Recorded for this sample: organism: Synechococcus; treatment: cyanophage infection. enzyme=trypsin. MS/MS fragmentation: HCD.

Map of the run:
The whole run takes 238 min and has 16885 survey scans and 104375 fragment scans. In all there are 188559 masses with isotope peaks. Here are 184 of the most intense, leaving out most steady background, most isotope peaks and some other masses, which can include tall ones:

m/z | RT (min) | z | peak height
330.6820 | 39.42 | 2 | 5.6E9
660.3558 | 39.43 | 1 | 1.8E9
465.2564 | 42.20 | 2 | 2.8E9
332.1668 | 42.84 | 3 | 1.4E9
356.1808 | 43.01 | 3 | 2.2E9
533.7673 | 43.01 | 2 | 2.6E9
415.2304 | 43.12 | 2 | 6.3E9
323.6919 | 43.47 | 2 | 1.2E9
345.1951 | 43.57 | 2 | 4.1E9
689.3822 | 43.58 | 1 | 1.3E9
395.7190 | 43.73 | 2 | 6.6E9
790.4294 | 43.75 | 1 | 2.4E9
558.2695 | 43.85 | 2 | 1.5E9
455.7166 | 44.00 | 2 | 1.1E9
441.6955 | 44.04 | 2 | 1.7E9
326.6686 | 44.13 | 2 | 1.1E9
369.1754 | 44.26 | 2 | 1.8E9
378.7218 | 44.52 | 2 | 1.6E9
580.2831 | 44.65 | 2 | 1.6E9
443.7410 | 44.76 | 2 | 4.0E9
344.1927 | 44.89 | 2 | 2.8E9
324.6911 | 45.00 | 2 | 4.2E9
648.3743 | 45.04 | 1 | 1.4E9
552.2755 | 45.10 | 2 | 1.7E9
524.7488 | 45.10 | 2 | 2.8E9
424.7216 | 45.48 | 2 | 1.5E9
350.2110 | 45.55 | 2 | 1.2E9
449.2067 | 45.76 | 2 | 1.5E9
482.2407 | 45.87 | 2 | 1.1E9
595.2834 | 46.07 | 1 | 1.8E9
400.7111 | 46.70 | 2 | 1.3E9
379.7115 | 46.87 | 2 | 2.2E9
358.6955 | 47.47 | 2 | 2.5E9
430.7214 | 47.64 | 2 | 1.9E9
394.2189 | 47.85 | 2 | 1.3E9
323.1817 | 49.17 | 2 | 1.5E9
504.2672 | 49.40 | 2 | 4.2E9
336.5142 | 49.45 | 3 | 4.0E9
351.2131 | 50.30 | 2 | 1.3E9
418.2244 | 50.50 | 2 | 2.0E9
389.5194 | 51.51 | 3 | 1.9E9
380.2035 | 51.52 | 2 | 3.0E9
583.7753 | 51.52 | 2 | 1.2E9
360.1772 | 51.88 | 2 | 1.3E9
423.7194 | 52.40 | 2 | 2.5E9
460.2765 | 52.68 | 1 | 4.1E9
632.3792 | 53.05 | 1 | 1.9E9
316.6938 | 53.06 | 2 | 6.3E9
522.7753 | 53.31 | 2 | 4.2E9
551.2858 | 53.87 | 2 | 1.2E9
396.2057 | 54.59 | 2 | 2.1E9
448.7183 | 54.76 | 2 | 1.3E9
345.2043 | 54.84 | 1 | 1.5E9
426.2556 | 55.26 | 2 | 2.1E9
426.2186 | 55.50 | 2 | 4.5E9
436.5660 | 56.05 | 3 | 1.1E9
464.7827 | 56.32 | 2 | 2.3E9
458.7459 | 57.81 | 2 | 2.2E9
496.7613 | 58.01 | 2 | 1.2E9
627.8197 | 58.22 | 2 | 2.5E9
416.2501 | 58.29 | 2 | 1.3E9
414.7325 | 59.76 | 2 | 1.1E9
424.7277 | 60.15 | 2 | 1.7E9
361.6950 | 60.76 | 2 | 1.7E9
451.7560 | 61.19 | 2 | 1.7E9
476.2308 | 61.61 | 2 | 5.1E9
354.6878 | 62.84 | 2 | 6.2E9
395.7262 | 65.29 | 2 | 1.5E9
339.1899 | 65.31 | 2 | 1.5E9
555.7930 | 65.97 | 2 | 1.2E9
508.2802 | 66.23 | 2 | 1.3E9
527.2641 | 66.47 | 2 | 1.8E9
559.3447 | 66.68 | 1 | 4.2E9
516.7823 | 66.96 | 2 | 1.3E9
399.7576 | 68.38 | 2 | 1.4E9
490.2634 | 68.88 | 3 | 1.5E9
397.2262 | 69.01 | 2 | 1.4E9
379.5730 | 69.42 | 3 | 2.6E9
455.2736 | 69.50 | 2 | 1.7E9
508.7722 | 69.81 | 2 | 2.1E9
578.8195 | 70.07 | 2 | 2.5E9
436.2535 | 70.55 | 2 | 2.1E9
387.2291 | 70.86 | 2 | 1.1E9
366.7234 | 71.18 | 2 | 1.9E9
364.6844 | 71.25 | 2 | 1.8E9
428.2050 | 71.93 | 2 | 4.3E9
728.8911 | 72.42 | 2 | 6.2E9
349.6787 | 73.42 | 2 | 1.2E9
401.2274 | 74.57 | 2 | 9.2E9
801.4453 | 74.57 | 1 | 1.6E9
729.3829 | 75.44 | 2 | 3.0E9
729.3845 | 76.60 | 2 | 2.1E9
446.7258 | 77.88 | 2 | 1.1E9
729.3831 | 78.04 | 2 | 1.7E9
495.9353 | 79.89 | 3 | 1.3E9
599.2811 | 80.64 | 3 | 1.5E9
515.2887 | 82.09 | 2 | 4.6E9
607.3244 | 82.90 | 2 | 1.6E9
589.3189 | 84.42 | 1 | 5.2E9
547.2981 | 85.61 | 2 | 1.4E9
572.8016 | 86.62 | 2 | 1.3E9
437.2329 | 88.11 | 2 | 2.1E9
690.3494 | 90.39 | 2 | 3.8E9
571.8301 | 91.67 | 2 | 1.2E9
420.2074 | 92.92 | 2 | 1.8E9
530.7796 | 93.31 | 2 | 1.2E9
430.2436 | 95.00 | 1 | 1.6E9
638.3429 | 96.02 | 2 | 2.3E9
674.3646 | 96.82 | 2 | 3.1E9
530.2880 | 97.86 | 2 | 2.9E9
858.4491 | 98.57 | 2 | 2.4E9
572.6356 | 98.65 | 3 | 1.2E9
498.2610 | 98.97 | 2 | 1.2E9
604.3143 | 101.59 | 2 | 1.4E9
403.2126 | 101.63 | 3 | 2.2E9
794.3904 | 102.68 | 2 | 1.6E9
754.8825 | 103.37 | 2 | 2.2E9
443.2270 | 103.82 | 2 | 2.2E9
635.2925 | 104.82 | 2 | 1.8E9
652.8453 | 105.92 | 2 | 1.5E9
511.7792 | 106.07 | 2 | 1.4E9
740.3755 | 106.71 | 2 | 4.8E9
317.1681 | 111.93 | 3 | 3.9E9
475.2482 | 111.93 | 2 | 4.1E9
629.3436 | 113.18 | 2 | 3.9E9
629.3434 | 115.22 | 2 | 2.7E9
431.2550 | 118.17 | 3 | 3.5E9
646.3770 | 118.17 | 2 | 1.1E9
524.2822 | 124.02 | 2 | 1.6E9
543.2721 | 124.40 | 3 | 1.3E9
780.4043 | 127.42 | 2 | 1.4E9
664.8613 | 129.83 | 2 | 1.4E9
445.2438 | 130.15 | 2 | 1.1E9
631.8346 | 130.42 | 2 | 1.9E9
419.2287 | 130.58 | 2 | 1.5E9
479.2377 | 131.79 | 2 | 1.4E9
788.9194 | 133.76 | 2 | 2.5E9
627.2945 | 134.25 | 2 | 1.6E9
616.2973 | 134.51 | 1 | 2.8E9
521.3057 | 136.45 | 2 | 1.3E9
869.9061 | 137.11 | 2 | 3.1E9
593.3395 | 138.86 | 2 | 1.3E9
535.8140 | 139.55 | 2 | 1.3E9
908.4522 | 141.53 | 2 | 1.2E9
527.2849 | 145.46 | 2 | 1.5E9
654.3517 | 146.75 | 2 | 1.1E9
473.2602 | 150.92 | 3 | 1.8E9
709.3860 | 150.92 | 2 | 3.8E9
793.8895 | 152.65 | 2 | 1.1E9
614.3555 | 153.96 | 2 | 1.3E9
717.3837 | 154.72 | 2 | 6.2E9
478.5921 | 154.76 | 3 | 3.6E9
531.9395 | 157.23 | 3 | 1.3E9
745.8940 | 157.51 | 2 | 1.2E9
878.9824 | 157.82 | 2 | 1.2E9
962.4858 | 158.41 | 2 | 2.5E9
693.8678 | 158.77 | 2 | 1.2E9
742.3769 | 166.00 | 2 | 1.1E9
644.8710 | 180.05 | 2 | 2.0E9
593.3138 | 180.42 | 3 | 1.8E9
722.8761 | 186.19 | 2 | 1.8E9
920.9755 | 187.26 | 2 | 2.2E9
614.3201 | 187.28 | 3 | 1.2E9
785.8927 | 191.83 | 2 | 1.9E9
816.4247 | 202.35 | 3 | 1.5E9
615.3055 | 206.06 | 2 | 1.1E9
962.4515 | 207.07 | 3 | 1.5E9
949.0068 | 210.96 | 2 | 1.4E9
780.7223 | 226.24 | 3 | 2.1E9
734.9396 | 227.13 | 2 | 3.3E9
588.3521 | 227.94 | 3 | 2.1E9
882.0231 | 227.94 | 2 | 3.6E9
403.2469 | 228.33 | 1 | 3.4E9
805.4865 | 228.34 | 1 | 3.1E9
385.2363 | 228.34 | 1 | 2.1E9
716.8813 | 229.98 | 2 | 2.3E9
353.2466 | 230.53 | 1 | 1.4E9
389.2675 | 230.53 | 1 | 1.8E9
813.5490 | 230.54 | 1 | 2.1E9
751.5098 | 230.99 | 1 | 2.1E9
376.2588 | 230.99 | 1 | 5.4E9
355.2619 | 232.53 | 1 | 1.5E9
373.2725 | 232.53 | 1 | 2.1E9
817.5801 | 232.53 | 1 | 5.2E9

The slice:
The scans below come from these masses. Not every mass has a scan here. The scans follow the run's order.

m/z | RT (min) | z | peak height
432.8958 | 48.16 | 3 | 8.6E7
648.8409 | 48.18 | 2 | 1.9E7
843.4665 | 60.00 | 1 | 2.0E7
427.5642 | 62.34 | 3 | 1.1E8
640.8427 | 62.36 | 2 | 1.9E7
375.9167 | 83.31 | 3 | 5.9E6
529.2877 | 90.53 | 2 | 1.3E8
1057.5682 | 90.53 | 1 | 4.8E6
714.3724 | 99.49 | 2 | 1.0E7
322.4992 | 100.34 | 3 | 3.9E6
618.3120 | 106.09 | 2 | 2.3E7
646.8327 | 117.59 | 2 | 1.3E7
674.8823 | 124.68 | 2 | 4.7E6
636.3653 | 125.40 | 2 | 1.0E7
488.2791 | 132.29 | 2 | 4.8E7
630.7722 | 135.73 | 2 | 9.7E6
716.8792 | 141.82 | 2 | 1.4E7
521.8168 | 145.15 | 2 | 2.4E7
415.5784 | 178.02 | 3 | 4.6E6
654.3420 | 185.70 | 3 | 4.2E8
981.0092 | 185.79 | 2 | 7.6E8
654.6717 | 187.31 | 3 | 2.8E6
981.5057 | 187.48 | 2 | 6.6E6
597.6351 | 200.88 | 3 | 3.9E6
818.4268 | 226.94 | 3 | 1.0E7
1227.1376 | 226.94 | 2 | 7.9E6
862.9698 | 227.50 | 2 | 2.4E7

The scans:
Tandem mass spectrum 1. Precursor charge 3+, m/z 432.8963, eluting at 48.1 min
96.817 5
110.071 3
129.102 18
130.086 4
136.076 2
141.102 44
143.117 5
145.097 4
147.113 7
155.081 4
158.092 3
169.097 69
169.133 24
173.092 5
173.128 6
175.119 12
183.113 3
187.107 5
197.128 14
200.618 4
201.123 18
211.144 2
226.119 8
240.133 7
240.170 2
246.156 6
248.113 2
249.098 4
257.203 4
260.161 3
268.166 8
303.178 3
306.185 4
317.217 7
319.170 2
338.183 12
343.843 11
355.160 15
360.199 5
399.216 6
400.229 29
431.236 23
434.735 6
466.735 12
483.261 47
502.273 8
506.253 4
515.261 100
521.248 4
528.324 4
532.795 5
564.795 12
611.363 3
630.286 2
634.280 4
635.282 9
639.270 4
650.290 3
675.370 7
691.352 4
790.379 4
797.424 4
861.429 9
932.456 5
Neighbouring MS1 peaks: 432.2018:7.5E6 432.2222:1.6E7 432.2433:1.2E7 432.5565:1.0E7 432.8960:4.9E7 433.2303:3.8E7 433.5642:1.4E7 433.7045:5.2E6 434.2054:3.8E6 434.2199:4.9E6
Putative peptide: APVPAADM(+15.99)KPGAR - 99%
Marked peaks: 175.119 [y(1)+]; 246.156 [y(2)+]; 303.178 [y(3)+]; 400.229 [y(4)+]; 200.618 [y(4)++]; 528.324 [y(5)+]; 338.183 [y(6)++]; 790.379 [y(7)+]; 861.429 [y(8)+]; 932.456 [y(9)+]; 466.735 [y(9)++]; 515.261 [y(10)++]; 343.843 [y(10)+++]; 564.795 [y(11)++]; 169.097 [b(2)+]; 268.166 [b(3)+]; 158.092 [y(1)-NH3+]; 611.363 [y(6)-CH4SO+]; 306.185 [y(6)-CH4SO++]; 797.424 [y(8)-CH4SO+]; 434.735 [y(9)-CH4SO++]; 483.261 [y(10)-CH4SO++]; 506.253 [y(10)-H2O++]; 532.795 [y(11)-CH4SO++]; 141.102 [a(2)+]; 240.170 [a(3)+]; 155.081 [int. PG]; 169.133 [int. PV-CO]; 197.128 [int. PV]; 226.119 [int. PGA]; 240.133 [int. PAA]; 355.160 [int. PAAD]

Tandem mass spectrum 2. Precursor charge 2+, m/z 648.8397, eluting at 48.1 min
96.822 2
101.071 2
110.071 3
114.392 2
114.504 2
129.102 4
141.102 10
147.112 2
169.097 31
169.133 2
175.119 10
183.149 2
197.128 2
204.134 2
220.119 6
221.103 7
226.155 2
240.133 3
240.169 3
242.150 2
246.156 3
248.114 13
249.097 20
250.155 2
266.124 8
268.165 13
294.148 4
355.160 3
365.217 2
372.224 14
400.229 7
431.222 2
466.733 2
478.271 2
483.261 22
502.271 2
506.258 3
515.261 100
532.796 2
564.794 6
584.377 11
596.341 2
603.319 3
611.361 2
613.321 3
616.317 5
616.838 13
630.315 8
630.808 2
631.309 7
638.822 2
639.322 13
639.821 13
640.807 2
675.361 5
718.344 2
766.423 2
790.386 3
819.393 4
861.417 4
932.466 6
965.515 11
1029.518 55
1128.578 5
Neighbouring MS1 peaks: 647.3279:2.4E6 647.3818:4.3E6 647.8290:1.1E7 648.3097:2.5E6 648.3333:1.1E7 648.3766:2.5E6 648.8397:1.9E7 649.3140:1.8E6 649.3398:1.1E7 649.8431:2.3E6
The same neutral mass as scan 1, in a different charge state and at about the same time. Shared peaks include scan 1's y(2)+, y(4)+, y(7)+, y(8)+, y(9)+, y(9)++, y(10)++ and y(11)++.
Putative peptide: APVPAADM(+15.99)KPGAR - 99%
Marked peaks: 175.119 [y(1)+]; 246.156 [y(2)+]; 400.229 [y(4)+]; 675.361 [y(6)+]; 790.386 [y(7)+]; 861.417 [y(8)+]; 932.466 [y(9)+]; 466.733 [y(9)++]; 1029.518 [y(10)+]; 515.261 [y(10)++]; 1128.578 [y(11)+]; 564.794 [y(11)++]; 613.321 [y(12)++]; 169.097 [b(2)+]; 268.165 [b(3)+]; 365.217 [b(4)+]; 611.361 [y(6)-CH4SO+]; 965.515 [y(10)-CH4SO+]; 483.261 [y(10)-CH4SO++]; 506.258 [y(10)-H2O++]; 532.796 [y(11)-CH4SO++]; 250.155 [b(3)-H2O+]; 141.102 [a(2)+]; 240.169 [a(3)+]; 616.838 [precursor-CH4SO++]; 169.133 [int. PV-CO]; 197.128 [int. PV]; 226.155 [int. KP]; 240.133 [int. PAA]; 355.160 [int. PAAD]

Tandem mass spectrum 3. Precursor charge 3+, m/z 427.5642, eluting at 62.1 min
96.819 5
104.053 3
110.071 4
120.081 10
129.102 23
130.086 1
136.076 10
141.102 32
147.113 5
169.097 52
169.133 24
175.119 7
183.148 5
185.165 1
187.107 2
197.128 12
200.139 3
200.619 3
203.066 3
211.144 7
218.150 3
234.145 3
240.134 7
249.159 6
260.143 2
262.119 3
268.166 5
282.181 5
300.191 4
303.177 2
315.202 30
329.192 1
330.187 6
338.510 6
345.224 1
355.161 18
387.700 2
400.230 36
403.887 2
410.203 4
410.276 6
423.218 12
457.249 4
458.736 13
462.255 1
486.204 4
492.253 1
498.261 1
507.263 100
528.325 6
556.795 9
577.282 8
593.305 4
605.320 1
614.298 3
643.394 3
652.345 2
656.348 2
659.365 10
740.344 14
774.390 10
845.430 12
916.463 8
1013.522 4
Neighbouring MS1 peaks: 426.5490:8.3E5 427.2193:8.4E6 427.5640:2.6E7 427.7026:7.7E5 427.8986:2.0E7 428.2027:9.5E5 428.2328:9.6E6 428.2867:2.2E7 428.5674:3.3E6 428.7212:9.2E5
Against scan 2, the neutral mass is about 15.99 Da lighter. Shared peaks include that scan's b(2)+, b(3)+, y(1)+ and y(4)+. Moved by the same mass, divided by the ion's charge: that scan's y(6)+ to 659.365, y(7)+ to 774.390, y(8)+ to 845.430, y(9)+ to 916.463, y(9)++ to 458.736.
Putative peptide: APVPAADMKPGAR - 99%
Marked peaks: 175.119 [y(1)+]; 303.177 [y(3)+]; 400.230 [y(4)+]; 200.619 [y(4)++]; 528.325 [y(5)+]; 659.365 [y(6)+]; 330.187 [y(6)++]; 774.390 [y(7)+]; 387.700 [y(7)++]; 845.430 [y(8)+]; 423.218 [y(8)++]; 916.463 [y(9)+]; 458.736 [y(9)++]; 1013.522 [y(10)+]; 507.263 [y(10)++]; 338.510 [y(10)+++]; 556.795 [y(11)++]; 605.320 [y(12)++]; 403.887 [y(12)+++]; 169.097 [b(2)+]; 268.166 [b(3)+]; 498.261 [y(10)-H2O++]; 141.102 [a(2)+]; 169.133 [int. PV-CO]; 197.128 [int. PV]; 240.134 [int. PAA]; 260.143 [int. MK]; 355.161 [int. PAAD]; 486.204 [int. PAADM]; 614.298 [int. PAADMK]; 104.053 [M immonium]

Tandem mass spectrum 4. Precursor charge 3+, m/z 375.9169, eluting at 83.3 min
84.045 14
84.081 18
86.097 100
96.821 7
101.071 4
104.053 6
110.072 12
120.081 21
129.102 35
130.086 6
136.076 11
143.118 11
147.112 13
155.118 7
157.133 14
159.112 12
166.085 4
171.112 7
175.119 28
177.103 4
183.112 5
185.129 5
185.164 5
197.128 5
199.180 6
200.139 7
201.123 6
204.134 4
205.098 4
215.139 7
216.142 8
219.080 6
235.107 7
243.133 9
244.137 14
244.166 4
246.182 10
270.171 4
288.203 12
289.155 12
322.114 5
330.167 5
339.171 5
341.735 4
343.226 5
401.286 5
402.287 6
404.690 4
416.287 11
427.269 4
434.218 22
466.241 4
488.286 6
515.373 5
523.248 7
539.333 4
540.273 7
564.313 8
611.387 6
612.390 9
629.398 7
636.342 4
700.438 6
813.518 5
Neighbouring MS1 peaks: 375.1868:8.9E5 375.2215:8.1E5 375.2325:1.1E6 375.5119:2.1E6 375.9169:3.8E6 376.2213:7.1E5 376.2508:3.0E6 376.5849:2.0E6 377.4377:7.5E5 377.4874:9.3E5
Putative peptide: LAKLAGGVAVVK - 99%
Marked peaks: 147.112 [y(1)+]; 246.182 [y(2)+]; 416.287 [y(4)+]; 629.398 [y(7)+]; 700.438 [y(8)+]; 813.518 [y(9)+]; 185.129 [b(2)+]; 611.387 [b(7)+]; 129.102 [y(1)-H2O+]; 130.086 [y(1)-NH3+]; 157.133 [a(2)+]; 84.081 [K-NH3 immonium]; 86.097 [L/I immonium]

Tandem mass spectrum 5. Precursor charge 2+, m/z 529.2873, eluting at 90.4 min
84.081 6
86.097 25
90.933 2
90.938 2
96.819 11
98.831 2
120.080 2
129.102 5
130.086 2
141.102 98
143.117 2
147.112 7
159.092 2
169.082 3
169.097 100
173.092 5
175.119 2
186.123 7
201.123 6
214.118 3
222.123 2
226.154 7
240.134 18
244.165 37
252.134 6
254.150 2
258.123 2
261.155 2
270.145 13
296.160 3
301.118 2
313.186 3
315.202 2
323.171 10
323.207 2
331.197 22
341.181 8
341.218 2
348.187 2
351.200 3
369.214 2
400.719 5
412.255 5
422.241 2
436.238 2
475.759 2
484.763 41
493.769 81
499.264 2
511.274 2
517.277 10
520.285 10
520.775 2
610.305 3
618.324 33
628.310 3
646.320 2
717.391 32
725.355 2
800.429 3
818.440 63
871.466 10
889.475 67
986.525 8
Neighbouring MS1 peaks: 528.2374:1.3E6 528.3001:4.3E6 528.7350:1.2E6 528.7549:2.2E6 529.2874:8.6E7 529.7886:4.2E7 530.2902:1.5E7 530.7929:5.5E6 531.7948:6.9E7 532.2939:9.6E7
Putative peptide: APATVTWSPK - 99%
Marked peaks: 147.112 [y(1)+]; 244.165 [y(2)+]; 331.197 [y(3)+]; 517.277 [y(4)+]; 618.324 [y(5)+]; 717.391 [y(6)+]; 818.440 [y(7)+]; 889.475 [y(8)+]; 986.525 [y(9)+]; 493.769 [y(9)++]; 169.097 [b(2)+]; 240.134 [b(3)+]; 341.181 [b(4)+]; 129.102 [y(1)-H2O+]; 130.086 [y(1)-NH3+]; 226.154 [y(2)-H2O+]; 313.186 [y(3)-H2O+]; 499.264 [y(4)-H2O+]; 800.429 [y(7)-H2O+]; 400.719 [y(7)-H2O++]; 871.466 [y(8)-H2O+]; 436.238 [y(8)-H2O++]; 484.763 [y(9)-H2O++]; 222.123 [b(3)-H2O+]; 323.171 [b(4)-H2O+]; 422.241 [b(5)-H2O+]; 141.102 [a(2)+]; 520.285 [precursor-H2O++]; 520.775 [precursor-NH3++]; 173.092 [int. AT]; 201.123 [int. TV]; 252.134 [int. PAT-H2O]; 270.145 [int. PAT]; 369.214 [int. PATV]; 84.081 [K-NH3 immonium]; 159.092 [W immonium]

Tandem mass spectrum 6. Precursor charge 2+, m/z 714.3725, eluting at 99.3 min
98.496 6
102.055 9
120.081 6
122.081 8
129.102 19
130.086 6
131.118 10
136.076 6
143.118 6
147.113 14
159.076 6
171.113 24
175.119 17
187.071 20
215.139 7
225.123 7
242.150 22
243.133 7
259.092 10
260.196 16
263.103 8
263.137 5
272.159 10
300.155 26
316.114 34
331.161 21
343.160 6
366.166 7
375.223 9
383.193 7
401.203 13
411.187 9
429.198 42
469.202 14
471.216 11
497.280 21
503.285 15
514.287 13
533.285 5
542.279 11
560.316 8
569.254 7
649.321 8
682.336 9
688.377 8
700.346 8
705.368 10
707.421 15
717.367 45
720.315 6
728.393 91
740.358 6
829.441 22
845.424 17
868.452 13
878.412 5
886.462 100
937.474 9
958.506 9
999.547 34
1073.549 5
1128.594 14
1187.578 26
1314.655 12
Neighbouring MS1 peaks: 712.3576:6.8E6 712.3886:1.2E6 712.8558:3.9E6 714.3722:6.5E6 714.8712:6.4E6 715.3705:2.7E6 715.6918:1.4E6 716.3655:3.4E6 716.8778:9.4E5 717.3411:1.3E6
Putative peptide: DFVKDDPIPPQR via the M+1 peak - 85%
Marked peaks: 175.119 [y(1)+]; 497.280 [y(4)+]; 707.421 [y(6)+]; 937.474 [y(8)+]; 533.285 [y(9)++]; 263.103 [b(2)+]; 720.315 [b(6)+]; 120.081 [F immonium]

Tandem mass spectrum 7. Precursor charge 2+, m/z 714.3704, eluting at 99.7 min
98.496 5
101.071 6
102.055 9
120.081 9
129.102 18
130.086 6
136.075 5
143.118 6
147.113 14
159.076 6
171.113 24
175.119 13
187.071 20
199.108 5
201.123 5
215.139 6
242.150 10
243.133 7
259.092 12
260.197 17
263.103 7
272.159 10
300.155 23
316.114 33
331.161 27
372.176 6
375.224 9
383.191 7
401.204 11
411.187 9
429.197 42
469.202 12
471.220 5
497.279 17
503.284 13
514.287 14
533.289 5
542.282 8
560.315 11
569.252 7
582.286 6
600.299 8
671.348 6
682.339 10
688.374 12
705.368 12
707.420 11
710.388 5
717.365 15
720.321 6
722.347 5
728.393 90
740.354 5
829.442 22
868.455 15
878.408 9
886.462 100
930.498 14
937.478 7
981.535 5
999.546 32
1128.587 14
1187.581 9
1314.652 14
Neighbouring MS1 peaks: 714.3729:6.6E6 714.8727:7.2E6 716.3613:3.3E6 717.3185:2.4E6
Putative peptide: DFVKDDPIPPQR via the M+1 peak - 85%
Marked peaks: 175.119 [y(1)+]; 497.279 [y(4)+]; 707.420 [y(6)+]; 937.478 [y(8)+]; 533.289 [y(9)++]; 263.103 [b(2)+]; 720.321 [b(6)+]; 101.071 [Q immonium]; 120.081 [F immonium]

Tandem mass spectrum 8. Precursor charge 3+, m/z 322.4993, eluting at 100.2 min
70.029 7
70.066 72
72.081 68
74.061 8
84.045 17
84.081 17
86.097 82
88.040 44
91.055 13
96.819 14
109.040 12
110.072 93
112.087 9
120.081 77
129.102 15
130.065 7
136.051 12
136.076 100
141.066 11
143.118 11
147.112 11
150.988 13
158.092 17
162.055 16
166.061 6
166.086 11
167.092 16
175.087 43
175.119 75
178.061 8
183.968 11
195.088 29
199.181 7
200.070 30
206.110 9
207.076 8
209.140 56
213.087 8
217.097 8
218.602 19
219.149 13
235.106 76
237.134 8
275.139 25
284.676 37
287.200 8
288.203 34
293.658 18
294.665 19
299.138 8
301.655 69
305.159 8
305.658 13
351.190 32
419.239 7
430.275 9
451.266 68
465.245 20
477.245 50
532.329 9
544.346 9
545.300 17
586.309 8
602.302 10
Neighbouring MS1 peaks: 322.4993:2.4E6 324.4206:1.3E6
Putative peptide: no reliable match

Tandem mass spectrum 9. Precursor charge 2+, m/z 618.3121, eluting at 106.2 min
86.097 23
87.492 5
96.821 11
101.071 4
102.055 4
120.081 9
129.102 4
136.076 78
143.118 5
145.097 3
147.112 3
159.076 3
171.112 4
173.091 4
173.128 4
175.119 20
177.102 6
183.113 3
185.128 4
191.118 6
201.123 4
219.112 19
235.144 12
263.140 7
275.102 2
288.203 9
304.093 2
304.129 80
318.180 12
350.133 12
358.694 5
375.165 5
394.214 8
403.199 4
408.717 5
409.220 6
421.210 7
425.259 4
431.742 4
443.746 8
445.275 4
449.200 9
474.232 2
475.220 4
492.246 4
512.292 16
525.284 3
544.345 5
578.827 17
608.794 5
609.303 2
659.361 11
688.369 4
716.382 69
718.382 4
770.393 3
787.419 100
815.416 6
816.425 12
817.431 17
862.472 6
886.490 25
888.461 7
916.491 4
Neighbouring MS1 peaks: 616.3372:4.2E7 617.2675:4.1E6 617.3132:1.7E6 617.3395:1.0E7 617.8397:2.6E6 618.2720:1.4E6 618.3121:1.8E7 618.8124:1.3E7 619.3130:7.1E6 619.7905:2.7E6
Putative peptide: no reliable match

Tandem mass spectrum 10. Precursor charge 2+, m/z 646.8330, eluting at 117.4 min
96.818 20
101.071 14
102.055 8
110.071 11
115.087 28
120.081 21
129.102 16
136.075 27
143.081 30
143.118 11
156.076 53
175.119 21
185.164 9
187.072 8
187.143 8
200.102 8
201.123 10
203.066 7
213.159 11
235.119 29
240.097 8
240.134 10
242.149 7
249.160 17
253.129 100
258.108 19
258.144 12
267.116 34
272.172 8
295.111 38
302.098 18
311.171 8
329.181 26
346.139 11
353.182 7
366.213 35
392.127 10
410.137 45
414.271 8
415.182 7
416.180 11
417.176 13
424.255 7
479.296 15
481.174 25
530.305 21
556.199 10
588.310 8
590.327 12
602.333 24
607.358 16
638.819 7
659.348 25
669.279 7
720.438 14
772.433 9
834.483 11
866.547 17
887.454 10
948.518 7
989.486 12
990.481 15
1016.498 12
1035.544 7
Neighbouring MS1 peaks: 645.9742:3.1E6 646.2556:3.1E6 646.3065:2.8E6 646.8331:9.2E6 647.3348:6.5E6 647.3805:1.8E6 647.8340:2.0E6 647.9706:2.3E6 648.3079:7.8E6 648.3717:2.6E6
Putative peptide: AADSNNLQILPH - 99%
Marked peaks: 156.076 [y(1)+]; 253.129 [y(2)+]; 366.213 [y(3)+]; 479.296 [y(4)+]; 607.358 [y(5)+]; 720.438 [y(6)+]; 834.483 [y(7)+]; 948.518 [y(8)+]; 143.081 [b(2)+]; 258.108 [b(3)+]; 235.119 [y(2)-H2O+]; 590.327 [y(5)-NH3+]; 240.097 [b(3)-H2O+]; 556.199 [b(6)-NH3+]; 669.279 [b(7)-NH3+]; 115.087 [a(2)+]; 101.071 [Q immonium]; 110.071 [H immonium]

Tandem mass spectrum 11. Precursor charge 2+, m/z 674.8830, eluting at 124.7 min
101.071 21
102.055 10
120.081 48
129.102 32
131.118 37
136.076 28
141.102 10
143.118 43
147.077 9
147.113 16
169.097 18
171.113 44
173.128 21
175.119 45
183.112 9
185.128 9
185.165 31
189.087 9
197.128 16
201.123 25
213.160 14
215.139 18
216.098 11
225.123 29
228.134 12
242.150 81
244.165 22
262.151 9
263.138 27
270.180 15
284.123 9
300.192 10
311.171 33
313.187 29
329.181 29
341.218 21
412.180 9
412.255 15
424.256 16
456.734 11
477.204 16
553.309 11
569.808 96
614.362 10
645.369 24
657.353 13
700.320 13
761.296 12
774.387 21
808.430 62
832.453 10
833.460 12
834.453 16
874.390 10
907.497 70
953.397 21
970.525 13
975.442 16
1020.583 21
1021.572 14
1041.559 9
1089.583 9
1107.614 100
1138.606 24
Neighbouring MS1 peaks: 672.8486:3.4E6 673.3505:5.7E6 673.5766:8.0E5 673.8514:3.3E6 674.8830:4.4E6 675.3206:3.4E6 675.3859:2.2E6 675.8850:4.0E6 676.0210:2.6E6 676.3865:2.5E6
Putative peptide: LQSIVYTQLQR - 99%
Marked peaks: 175.119 [y(1)+]; 645.369 [y(5)+]; 808.430 [y(6)+]; 907.497 [y(7)+]; 1020.583 [y(8)+]; 1107.614 [y(9)+]; 242.150 [b(2)+]; 329.181 [b(3)+]; 225.123 [b(2)-NH3+]; 311.171 [b(3)-H2O+]; 424.256 [b(4)-H2O+]; 300.192 [int. SIV]; 101.071 [Q immonium]; 136.076 [Y immonium]

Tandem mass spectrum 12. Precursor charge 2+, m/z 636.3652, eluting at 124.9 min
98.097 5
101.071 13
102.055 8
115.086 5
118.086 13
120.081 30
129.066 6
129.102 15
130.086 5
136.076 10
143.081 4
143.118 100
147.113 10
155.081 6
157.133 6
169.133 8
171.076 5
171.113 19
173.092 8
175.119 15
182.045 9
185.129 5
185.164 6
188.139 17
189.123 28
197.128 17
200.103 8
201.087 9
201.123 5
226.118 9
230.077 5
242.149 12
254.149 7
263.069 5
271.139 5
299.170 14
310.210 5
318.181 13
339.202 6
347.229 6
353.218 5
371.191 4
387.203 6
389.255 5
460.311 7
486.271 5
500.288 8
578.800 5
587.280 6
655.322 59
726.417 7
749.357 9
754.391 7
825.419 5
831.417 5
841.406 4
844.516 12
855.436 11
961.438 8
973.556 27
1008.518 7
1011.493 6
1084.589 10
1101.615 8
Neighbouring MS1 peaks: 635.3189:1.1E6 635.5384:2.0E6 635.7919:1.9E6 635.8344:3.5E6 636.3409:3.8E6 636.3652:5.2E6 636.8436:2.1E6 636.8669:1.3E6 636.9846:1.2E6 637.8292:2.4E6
Putative peptide: (+57.02)-IQEGDVILTVK - 90%
Marked peaks: 147.113 [y(1)+]; 347.229 [y(3)+]; 460.311 [y(4)+]; 844.516 [y(8)+]; 973.556 [y(9)+]; 1101.615 [y(10)+]; 171.113 [b(1)+]; 299.170 [b(2)+]; 129.102 [y(1)-H2O+]; 130.086 [y(1)-NH3+]; 1084.589 [y(10)-NH3+]; 143.118 [a(1)+]; 101.071 [Q immonium]; 102.055 [E immonium]

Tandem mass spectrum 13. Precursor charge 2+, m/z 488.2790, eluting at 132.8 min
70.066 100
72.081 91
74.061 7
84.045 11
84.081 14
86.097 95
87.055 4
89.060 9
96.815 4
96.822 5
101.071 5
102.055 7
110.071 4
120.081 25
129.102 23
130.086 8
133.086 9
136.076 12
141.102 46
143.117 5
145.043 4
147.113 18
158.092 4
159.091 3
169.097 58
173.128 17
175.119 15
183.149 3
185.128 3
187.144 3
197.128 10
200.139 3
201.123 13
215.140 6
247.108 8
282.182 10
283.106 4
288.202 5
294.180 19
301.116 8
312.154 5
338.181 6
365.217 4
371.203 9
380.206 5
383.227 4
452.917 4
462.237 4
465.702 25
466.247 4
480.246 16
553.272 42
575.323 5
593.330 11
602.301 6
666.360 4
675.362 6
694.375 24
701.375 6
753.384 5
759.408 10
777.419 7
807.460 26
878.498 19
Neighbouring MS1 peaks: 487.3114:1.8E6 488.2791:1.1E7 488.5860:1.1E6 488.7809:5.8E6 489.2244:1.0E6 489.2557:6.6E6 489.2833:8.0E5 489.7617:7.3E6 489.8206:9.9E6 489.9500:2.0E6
Putative peptide: PALTIGEFK - 99%
Marked peaks: 147.113 [y(1)+]; 294.180 [y(2)+]; 480.246 [y(4)+]; 593.330 [y(5)+]; 694.375 [y(6)+]; 807.460 [y(7)+]; 878.498 [y(8)+]; 169.097 [b(2)+]; 282.182 [b(3)+]; 383.227 [b(4)+]; 129.102 [y(1)-H2O+]; 130.086 [y(1)-NH3+]; 462.237 [y(4)-H2O+]; 575.323 [y(5)-H2O+]; 365.217 [b(4)-H2O+]; 141.102 [a(2)+]; 185.128 [int. AL]; 187.144 [int. LT-CO]; 197.128 [int. LT-H2O]; 215.140 [int. LT]; 70.066 [P immonium]; 74.061 [T immonium]; 84.045 [E-H2O immonium]; 84.081 [K-NH3 immonium]; 86.097 [L/I immonium]; 102.055 [E immonium]; 120.081 [F immonium]

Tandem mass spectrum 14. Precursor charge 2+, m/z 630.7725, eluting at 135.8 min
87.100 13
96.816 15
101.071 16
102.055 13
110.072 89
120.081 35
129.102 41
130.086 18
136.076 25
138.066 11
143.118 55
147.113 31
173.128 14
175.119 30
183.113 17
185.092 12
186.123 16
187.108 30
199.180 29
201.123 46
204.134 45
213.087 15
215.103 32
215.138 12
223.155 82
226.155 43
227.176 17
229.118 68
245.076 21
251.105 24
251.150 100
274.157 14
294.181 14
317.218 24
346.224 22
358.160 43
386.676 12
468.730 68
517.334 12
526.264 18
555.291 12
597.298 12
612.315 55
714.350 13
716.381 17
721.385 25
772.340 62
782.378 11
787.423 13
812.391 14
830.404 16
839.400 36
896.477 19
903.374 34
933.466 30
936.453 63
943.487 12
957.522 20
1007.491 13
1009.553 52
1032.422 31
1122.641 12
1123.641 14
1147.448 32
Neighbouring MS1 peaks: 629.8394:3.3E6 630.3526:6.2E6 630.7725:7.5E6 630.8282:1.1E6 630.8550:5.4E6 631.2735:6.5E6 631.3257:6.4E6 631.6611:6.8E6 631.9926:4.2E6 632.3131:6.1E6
Putative peptide: LDEMC(+57.02)GGGFFK - 99%
Marked peaks: 147.113 [y(1)+]; 294.181 [y(2)+]; 555.291 [y(5)+]; 612.315 [y(6)+]; 772.340 [y(7)+]; 386.676 [y(7)++]; 903.374 [y(8)+]; 1032.422 [y(9)+]; 1147.448 [y(10)+]; 229.118 [b(2)+]; 358.160 [b(3)+]; 129.102 [y(1)-H2O+]; 130.086 [y(1)-NH3+]; 201.123 [a(2)+]; 102.055 [E immonium]; 120.081 [F immonium]

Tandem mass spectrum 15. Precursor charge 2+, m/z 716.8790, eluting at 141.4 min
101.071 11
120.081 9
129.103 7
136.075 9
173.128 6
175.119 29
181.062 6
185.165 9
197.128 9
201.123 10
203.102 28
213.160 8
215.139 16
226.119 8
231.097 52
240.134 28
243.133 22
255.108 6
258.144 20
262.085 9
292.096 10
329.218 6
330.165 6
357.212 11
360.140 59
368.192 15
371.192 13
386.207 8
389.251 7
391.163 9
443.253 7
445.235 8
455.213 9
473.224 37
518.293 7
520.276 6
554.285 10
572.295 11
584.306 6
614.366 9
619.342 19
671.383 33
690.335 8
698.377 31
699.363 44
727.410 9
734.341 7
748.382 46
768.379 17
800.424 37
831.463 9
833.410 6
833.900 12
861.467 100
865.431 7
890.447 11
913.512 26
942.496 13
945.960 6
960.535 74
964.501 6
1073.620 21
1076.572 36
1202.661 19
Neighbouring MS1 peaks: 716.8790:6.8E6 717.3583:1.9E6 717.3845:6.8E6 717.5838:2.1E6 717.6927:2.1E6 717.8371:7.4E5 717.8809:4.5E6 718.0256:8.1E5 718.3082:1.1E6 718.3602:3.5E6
Putative peptide: TEELVIETETLR - 99%
Marked peaks: 175.119 [y(1)+]; 389.251 [y(3)+]; 518.293 [y(4)+]; 619.342 [y(5)+]; 748.382 [y(6)+]; 861.467 [y(7)+]; 960.535 [y(8)+]; 1073.620 [y(9)+]; 1202.661 [y(10)+]; 231.097 [b(2)+]; 360.140 [b(3)+]; 473.224 [b(4)+]; 572.295 [b(5)+]; 455.213 [b(4)-H2O+]; 554.285 [b(5)-H2O+]; 203.102 [a(2)+]; 185.165 [int. LV-CO]; 197.128 [int. TL-H2O]; 213.160 [int. LV]; 215.139 [int. TL]; 243.133 [int. EL]; 443.253 [int. VIET]

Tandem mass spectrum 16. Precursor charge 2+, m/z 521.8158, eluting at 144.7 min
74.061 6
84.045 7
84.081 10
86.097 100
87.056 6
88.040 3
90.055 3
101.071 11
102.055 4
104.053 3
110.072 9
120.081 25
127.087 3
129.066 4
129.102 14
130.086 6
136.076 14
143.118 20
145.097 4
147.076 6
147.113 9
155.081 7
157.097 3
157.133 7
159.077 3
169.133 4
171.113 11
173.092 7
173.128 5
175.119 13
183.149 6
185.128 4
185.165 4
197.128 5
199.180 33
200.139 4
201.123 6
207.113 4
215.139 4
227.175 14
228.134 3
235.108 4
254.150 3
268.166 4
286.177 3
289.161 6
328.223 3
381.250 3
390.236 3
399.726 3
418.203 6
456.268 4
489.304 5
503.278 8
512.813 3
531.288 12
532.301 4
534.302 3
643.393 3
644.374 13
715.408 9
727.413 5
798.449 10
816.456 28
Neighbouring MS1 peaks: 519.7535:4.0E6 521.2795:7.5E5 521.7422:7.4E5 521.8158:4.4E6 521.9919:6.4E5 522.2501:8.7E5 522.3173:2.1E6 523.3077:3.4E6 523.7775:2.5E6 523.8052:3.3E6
Putative peptide: LLTALLENR - 99%
Marked peaks: 175.119 [y(1)+]; 289.161 [y(2)+]; 418.203 [y(3)+]; 531.288 [y(4)+]; 644.374 [y(5)+]; 715.408 [y(6)+]; 816.456 [y(7)+]; 227.175 [b(2)+]; 328.223 [b(3)+]; 798.449 [y(7)-H2O+]; 399.726 [y(7)-H2O++]; 456.268 [y(8)-H2O++]; 381.250 [b(4)-H2O+]; 199.180 [a(2)+]; 512.813 [precursor-H2O++]; 145.097 [int. TA-CO]; 155.081 [int. TA-H2O]; 157.133 [int. AL-CO]; 173.092 [int. TA]; 185.128 [int. AL]; 197.128 [int. LT-H2O]; 215.139 [int. LT]; 268.166 [int. LTA-H2O]; 286.177 [int. LTA]; 74.061 [T immonium]; 84.045 [E-H2O immonium]; 86.097 [L/I immonium]; 87.056 [N immonium]; 102.055 [E immonium]

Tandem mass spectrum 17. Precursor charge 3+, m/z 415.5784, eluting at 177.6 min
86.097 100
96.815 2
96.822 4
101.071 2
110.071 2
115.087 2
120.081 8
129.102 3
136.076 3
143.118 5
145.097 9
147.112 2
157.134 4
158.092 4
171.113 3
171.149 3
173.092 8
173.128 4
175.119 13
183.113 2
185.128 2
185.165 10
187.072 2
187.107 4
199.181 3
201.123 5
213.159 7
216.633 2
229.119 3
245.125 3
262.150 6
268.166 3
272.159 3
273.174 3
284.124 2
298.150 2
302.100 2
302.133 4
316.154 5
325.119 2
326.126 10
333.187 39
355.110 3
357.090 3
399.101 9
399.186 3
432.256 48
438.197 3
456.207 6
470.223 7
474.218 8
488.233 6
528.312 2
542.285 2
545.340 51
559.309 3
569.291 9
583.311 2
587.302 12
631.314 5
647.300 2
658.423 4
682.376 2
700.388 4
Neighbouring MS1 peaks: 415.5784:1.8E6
Putative peptide: TAVSDLILVASR - 99%
Marked peaks: 175.119 [y(1)+]; 262.150 [y(2)+]; 333.187 [y(3)+]; 432.256 [y(4)+]; 216.633 [y(4)++]; 545.340 [y(5)+]; 273.174 [y(5)++]; 658.423 [y(6)+]; 173.092 [b(2)+]; 272.159 [b(3)+]; 474.218 [b(5)+]; 587.302 [b(6)+]; 700.388 [b(7)+]; 158.092 [y(1)-NH3+]; 245.125 [y(2)-NH3+]; 528.312 [y(5)-NH3+]; 456.207 [b(5)-H2O+]; 569.291 [b(6)-H2O+]; 682.376 [b(7)-H2O+]; 145.097 [a(2)+]; 559.309 [a(6)+]; 143.118 [int. AV-CO]; 171.113 [int. AV]; 185.165 [int. LV-CO]; 187.107 [int. VS]; 201.123 [int. DL-CO]; 213.159 [int. LV]; 229.119 [int. DL]; 284.124 [int. VSD-H2O]; 302.133 [int. VSD]; 86.097 [L/I immonium]

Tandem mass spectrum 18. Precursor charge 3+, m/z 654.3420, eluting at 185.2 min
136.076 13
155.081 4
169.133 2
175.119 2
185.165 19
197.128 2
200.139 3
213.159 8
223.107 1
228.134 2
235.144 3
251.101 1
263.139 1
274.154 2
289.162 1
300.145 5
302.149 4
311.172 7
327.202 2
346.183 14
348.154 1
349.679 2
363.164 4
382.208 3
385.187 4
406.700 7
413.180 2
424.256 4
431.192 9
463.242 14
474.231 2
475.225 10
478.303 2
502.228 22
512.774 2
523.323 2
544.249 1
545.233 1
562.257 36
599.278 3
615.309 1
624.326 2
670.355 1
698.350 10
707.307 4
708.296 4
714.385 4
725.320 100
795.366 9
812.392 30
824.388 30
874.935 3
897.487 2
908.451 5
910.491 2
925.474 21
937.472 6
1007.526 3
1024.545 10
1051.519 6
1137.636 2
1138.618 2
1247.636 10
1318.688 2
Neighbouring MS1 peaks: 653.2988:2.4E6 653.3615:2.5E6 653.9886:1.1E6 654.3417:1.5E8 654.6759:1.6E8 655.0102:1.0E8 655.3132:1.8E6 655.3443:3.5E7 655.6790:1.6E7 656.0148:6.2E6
Putative peptide: LVPGFEAPVNLVYSEGNR - 99%
Marked peaks: 175.119 [y(1)+]; 289.162 [y(2)+]; 346.183 [y(3)+]; 475.225 [y(4)+]; 562.257 [y(5)+]; 725.320 [y(6)+]; 363.164 [y(6)++]; 824.388 [y(7)+]; 937.472 [y(8)+]; 1051.519 [y(9)+]; 1247.636 [y(11)+]; 624.326 [y(11)++]; 874.935 [y(16)++]; 213.159 [b(2)+]; 714.385 [b(7)+]; 1024.545 [b(10)+]; 1137.636 [b(11)+]; 544.249 [y(5)-H2O+]; 545.233 [y(5)-NH3+]; 707.307 [y(6)-H2O+]; 708.296 [y(6)-NH3+]; 1007.526 [b(10)-NH3+]; 185.165 [a(2)+]; 155.081 [int. PG]; 169.133 [int. VP-CO]; 197.128 [int. VP]; 200.139 [int. NL-CO]; 223.107 [int. YS-CO]; 228.134 [int. NL]; 235.144 [int. VY-CO]; 251.101 [int. YS]; 263.139 [int. VY]; 302.149 [int. PGF]; 311.172 [int. PVN]; 327.202 [int. VNL]; 348.154 [int. FEA]; 382.208 [int. APVN]; 424.256 [int. PVNL]; 431.192 [int. PGFE]; 502.228 [int. PGFEA]; 523.323 [int. PVNLV]; 599.278 [int. PGFEAP]; 136.076 [Y immonium]

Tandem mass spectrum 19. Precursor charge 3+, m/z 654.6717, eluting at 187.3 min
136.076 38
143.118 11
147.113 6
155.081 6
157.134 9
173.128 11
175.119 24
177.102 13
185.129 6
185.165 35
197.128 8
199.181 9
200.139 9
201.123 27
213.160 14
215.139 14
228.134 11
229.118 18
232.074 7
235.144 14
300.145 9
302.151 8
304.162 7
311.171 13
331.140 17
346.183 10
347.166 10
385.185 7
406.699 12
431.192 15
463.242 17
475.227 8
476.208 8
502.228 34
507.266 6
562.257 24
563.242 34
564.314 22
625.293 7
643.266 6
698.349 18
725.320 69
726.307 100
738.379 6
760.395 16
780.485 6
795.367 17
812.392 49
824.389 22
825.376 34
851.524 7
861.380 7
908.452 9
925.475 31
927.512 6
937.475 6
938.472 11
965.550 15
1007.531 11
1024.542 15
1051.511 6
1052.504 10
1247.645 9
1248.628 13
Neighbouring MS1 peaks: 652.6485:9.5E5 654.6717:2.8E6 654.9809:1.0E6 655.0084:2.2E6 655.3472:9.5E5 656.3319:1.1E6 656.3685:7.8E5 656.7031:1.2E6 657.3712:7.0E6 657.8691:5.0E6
Putative peptide: LVPGFEAPVNLVYSEGN(+0.98)R - 45% or LVPGFEAPVN(+0.98)LVYSEGNR - 35% or LVPGFEAPVNLVYSEGNR via the M+1 peak - 10%
Marked peaks (first sequence): 175.119 [y(1)+]; 347.166 [y(3)+]; 476.208 [y(4)+]; 563.242 [y(5)+]; 726.307 [y(6)+]; 825.376 [y(7)+]; 938.472 [y(8)+]; 1052.504 [y(9)+]; 1248.628 [y(11)+]; 213.160 [b(2)+]; 1024.542 [b(10)+]; 1007.531 [b(10)-NH3+]; 185.165 [a(2)+]; 302.151 [int. PGF]; 311.171 [int. PVN]; 431.192 [int. PGFE]; 502.228 [int. PGFEA]; 136.076 [Y immonium]

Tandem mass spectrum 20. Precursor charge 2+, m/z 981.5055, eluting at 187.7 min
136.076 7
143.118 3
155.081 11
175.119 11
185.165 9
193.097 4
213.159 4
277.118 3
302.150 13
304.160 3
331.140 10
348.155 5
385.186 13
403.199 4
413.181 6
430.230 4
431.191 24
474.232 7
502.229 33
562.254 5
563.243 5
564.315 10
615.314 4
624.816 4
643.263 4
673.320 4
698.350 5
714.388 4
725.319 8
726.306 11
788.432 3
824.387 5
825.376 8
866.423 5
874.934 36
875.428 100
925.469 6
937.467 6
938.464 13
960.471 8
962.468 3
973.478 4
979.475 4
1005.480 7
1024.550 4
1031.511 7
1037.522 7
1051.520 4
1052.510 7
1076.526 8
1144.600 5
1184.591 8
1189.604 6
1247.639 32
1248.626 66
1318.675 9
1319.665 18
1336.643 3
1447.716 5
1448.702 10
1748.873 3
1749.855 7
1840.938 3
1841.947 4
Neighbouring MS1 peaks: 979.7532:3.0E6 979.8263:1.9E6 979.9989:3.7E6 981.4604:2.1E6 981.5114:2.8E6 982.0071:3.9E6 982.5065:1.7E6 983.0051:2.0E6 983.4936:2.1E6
Against scan 18, the neutral mass is about 0.99 Da heavier. Shared peaks include that scan's b(2)+, b(7)+, b(10)+ and y(1)+. Moved by the same mass: that scan's y(5)+ to 563.243, y(6)+ to 726.306, y(7)+ to 825.376, y(8)+ to 938.464, y(9)+ to 1052.510.
Putative peptide: LVPGFEAPVNLVYSEGN(+0.98)R - 90%
Marked peaks: 175.119 [y(1)+]; 563.243 [y(5)+]; 726.306 [y(6)+]; 825.376 [y(7)+]; 938.464 [y(8)+]; 1052.510 [y(9)+]; 1248.626 [y(11)+]; 624.816 [y(11)++]; 1319.665 [y(12)+]; 1448.702 [y(13)+]; 1749.855 [y(16)+]; 875.428 [y(16)++]; 213.159 [b(2)+]; 714.388 [b(7)+]; 1024.550 [b(10)+]; 866.423 [y(16)-H2O++]; 185.165 [a(2)+]; 155.081 [int. PG]; 277.118 [int. FE]; 302.150 [int. PGF]; 348.155 [int. FEA]; 431.191 [int. PGFE]; 502.229 [int. PGFEA]; 136.076 [Y immonium]

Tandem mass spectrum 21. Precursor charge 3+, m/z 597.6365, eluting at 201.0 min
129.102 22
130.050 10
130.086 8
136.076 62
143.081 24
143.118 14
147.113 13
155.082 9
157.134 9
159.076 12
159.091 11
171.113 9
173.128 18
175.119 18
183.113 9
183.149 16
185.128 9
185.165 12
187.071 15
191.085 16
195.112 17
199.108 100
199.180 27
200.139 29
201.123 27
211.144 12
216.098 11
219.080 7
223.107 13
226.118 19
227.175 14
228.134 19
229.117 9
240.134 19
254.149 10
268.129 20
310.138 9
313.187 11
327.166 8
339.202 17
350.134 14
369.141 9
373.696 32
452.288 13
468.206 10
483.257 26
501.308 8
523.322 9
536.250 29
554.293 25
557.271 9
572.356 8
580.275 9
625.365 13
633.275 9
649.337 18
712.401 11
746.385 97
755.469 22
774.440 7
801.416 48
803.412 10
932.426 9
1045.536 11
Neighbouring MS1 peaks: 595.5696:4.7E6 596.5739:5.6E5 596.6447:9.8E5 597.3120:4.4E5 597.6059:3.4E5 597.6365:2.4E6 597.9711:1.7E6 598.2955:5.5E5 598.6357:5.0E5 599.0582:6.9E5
Putative peptide: EQEVFIGELPLMTER - 90%
Marked peaks: 175.119 [y(1)+]; 536.250 [y(4)+]; 649.337 [y(5)+]; 373.696 [y(6)++]; 746.385 [b(6)+]; 932.426 [b(8)+]; 1045.536 [b(9)+]; 369.141 [b(3)-H2O+]; 468.206 [b(4)-H2O+]

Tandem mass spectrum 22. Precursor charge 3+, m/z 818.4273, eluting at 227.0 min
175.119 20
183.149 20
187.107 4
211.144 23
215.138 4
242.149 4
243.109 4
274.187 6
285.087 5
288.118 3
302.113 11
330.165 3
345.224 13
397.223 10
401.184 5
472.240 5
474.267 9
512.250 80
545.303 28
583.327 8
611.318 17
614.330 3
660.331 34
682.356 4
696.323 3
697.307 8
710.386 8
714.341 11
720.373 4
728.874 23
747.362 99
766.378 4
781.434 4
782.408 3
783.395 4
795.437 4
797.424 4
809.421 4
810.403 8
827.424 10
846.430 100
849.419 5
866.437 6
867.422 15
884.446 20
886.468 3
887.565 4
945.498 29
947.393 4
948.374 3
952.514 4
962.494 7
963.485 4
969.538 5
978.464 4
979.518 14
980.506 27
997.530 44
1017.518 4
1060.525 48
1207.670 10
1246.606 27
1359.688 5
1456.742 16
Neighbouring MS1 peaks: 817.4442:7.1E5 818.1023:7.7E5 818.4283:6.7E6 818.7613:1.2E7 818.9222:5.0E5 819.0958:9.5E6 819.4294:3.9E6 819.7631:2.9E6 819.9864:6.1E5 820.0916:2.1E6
Putative peptide: LTDAANQLGIPLWDVVSDAEAVR - 99%
Marked peaks: 175.119 [y(1)+]; 274.187 [y(2)+]; 345.224 [y(3)+]; 474.267 [y(4)+]; 545.303 [y(5)+]; 660.331 [y(6)+]; 747.362 [y(7)+]; 846.430 [y(8)+]; 945.498 [y(9)+]; 1060.525 [y(10)+]; 1246.606 [y(11)+]; 1359.688 [y(12)+]; 1456.742 [y(13)+]; 728.874 [y(13)++]; 215.138 [b(2)+]; 330.165 [b(3)+]; 472.240 [b(5)+]; 714.341 [b(7)+]; 827.424 [b(8)+]; 884.446 [b(9)+]; 997.530 [b(10)+]; 1207.670 [b(12)+]; 696.323 [b(7)-H2O+]; 809.421 [b(8)-H2O+]; 810.403 [b(8)-NH3+]; 866.437 [b(9)-H2O+]; 867.422 [b(9)-NH3+]; 979.518 [b(10)-H2O+]; 980.506 [b(10)-NH3+]; 969.538 [a(10)+]; 183.149 [int. IP-CO]; 187.107 [int. VS]; 211.144 [int. IP]; 242.149 [int. QL]; 243.109 [int. NQ]; 288.118 [int. TDA]; 302.113 [int. WD]; 397.223 [int. PLW]; 401.184 [int. WDV]; 512.250 [int. PLWD]; 611.318 [int. PLWDV]; 710.386 [int. PLWDVV]

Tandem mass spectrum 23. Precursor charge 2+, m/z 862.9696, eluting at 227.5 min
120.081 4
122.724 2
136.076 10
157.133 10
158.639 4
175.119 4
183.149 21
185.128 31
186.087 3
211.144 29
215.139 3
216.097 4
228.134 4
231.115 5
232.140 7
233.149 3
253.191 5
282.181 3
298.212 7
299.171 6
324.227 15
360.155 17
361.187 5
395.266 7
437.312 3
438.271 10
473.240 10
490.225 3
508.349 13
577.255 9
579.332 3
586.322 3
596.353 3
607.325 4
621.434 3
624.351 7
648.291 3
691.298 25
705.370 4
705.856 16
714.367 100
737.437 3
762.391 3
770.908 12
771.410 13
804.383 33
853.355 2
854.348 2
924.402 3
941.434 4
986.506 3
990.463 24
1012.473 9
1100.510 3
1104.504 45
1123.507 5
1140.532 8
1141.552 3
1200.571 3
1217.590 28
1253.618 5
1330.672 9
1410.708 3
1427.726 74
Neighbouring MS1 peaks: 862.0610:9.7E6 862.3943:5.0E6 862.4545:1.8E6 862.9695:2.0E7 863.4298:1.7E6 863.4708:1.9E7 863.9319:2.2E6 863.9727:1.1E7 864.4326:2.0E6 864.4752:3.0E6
Putative peptide: LAIPLLNWLNSEEGR - 99%
Marked peaks: 175.119 [y(1)+]; 232.140 [y(2)+]; 361.187 [y(3)+]; 490.225 [y(4)+]; 577.255 [y(5)+]; 691.298 [y(6)+]; 804.383 [y(7)+]; 990.463 [y(8)+]; 1104.504 [y(9)+]; 1217.590 [y(10)+]; 1330.672 [y(11)+]; 1427.726 [y(12)+]; 714.367 [y(12)++]; 770.908 [y(13)++]; 185.128 [b(2)+]; 298.212 [b(3)+]; 395.266 [b(4)+]; 508.349 [b(5)+]; 621.434 [b(6)+]; 1200.571 [y(10)-NH3+]; 1410.708 [y(12)-NH3+]; 705.856 [y(12)-NH3++]; 762.391 [y(13)-NH3++]; 157.133 [a(2)+]; 183.149 [int. IP-CO]; 211.144 [int. IP]; 228.134 [int. LN]; 282.181 [int. AIP]; 324.227 [int. IPL]; 437.312 [int. IPLL]; 438.271 [int. PLLN]; 624.351 [int. PLLNW]; 737.437 [int. PLLNWL]; 771.410 [y(13)++ isotope]

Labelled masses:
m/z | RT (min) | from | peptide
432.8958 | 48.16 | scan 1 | APVPAADM(+15.99)KPGAR
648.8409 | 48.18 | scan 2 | APVPAADM(+15.99)KPGAR
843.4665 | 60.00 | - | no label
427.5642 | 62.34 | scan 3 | APVPAADMKPGAR
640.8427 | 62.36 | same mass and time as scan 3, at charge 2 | APVPAADMKPGAR
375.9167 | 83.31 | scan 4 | LAKLAGGVAVVK
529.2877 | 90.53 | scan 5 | APATVTWSPK
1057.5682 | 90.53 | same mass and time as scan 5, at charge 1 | APATVTWSPK
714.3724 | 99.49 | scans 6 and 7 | DFVKDDPIPPQR via the M+1 peak
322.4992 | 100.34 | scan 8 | no label
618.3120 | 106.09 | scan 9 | no label
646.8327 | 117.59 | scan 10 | AADSNNLQILPH
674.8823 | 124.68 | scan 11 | LQSIVYTQLQR
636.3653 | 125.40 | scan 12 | (+57.02)-IQEGDVILTVK
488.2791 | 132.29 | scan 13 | PALTIGEFK
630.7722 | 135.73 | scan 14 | LDEMC(+57.02)GGGFFK
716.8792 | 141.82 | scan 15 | TEELVIETETLR
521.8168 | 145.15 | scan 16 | LLTALLENR
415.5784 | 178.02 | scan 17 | TAVSDLILVASR
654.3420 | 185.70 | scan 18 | LVPGFEAPVNLVYSEGNR
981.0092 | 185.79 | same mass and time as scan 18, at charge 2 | LVPGFEAPVNLVYSEGNR
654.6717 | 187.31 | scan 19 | LVPGFEAPVNLVYSEGN(+0.98)R (modification uncertain)
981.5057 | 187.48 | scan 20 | LVPGFEAPVNLVYSEGN(+0.98)R
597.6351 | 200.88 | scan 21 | EQEVFIGELPLMTER
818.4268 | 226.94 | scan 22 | LTDAANQLGIPLWDVVSDAEAVR
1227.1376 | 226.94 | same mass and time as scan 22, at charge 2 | LTDAANQLGIPLWDVVSDAEAVR
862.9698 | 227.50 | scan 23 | LAIPLLNWLNSEEGR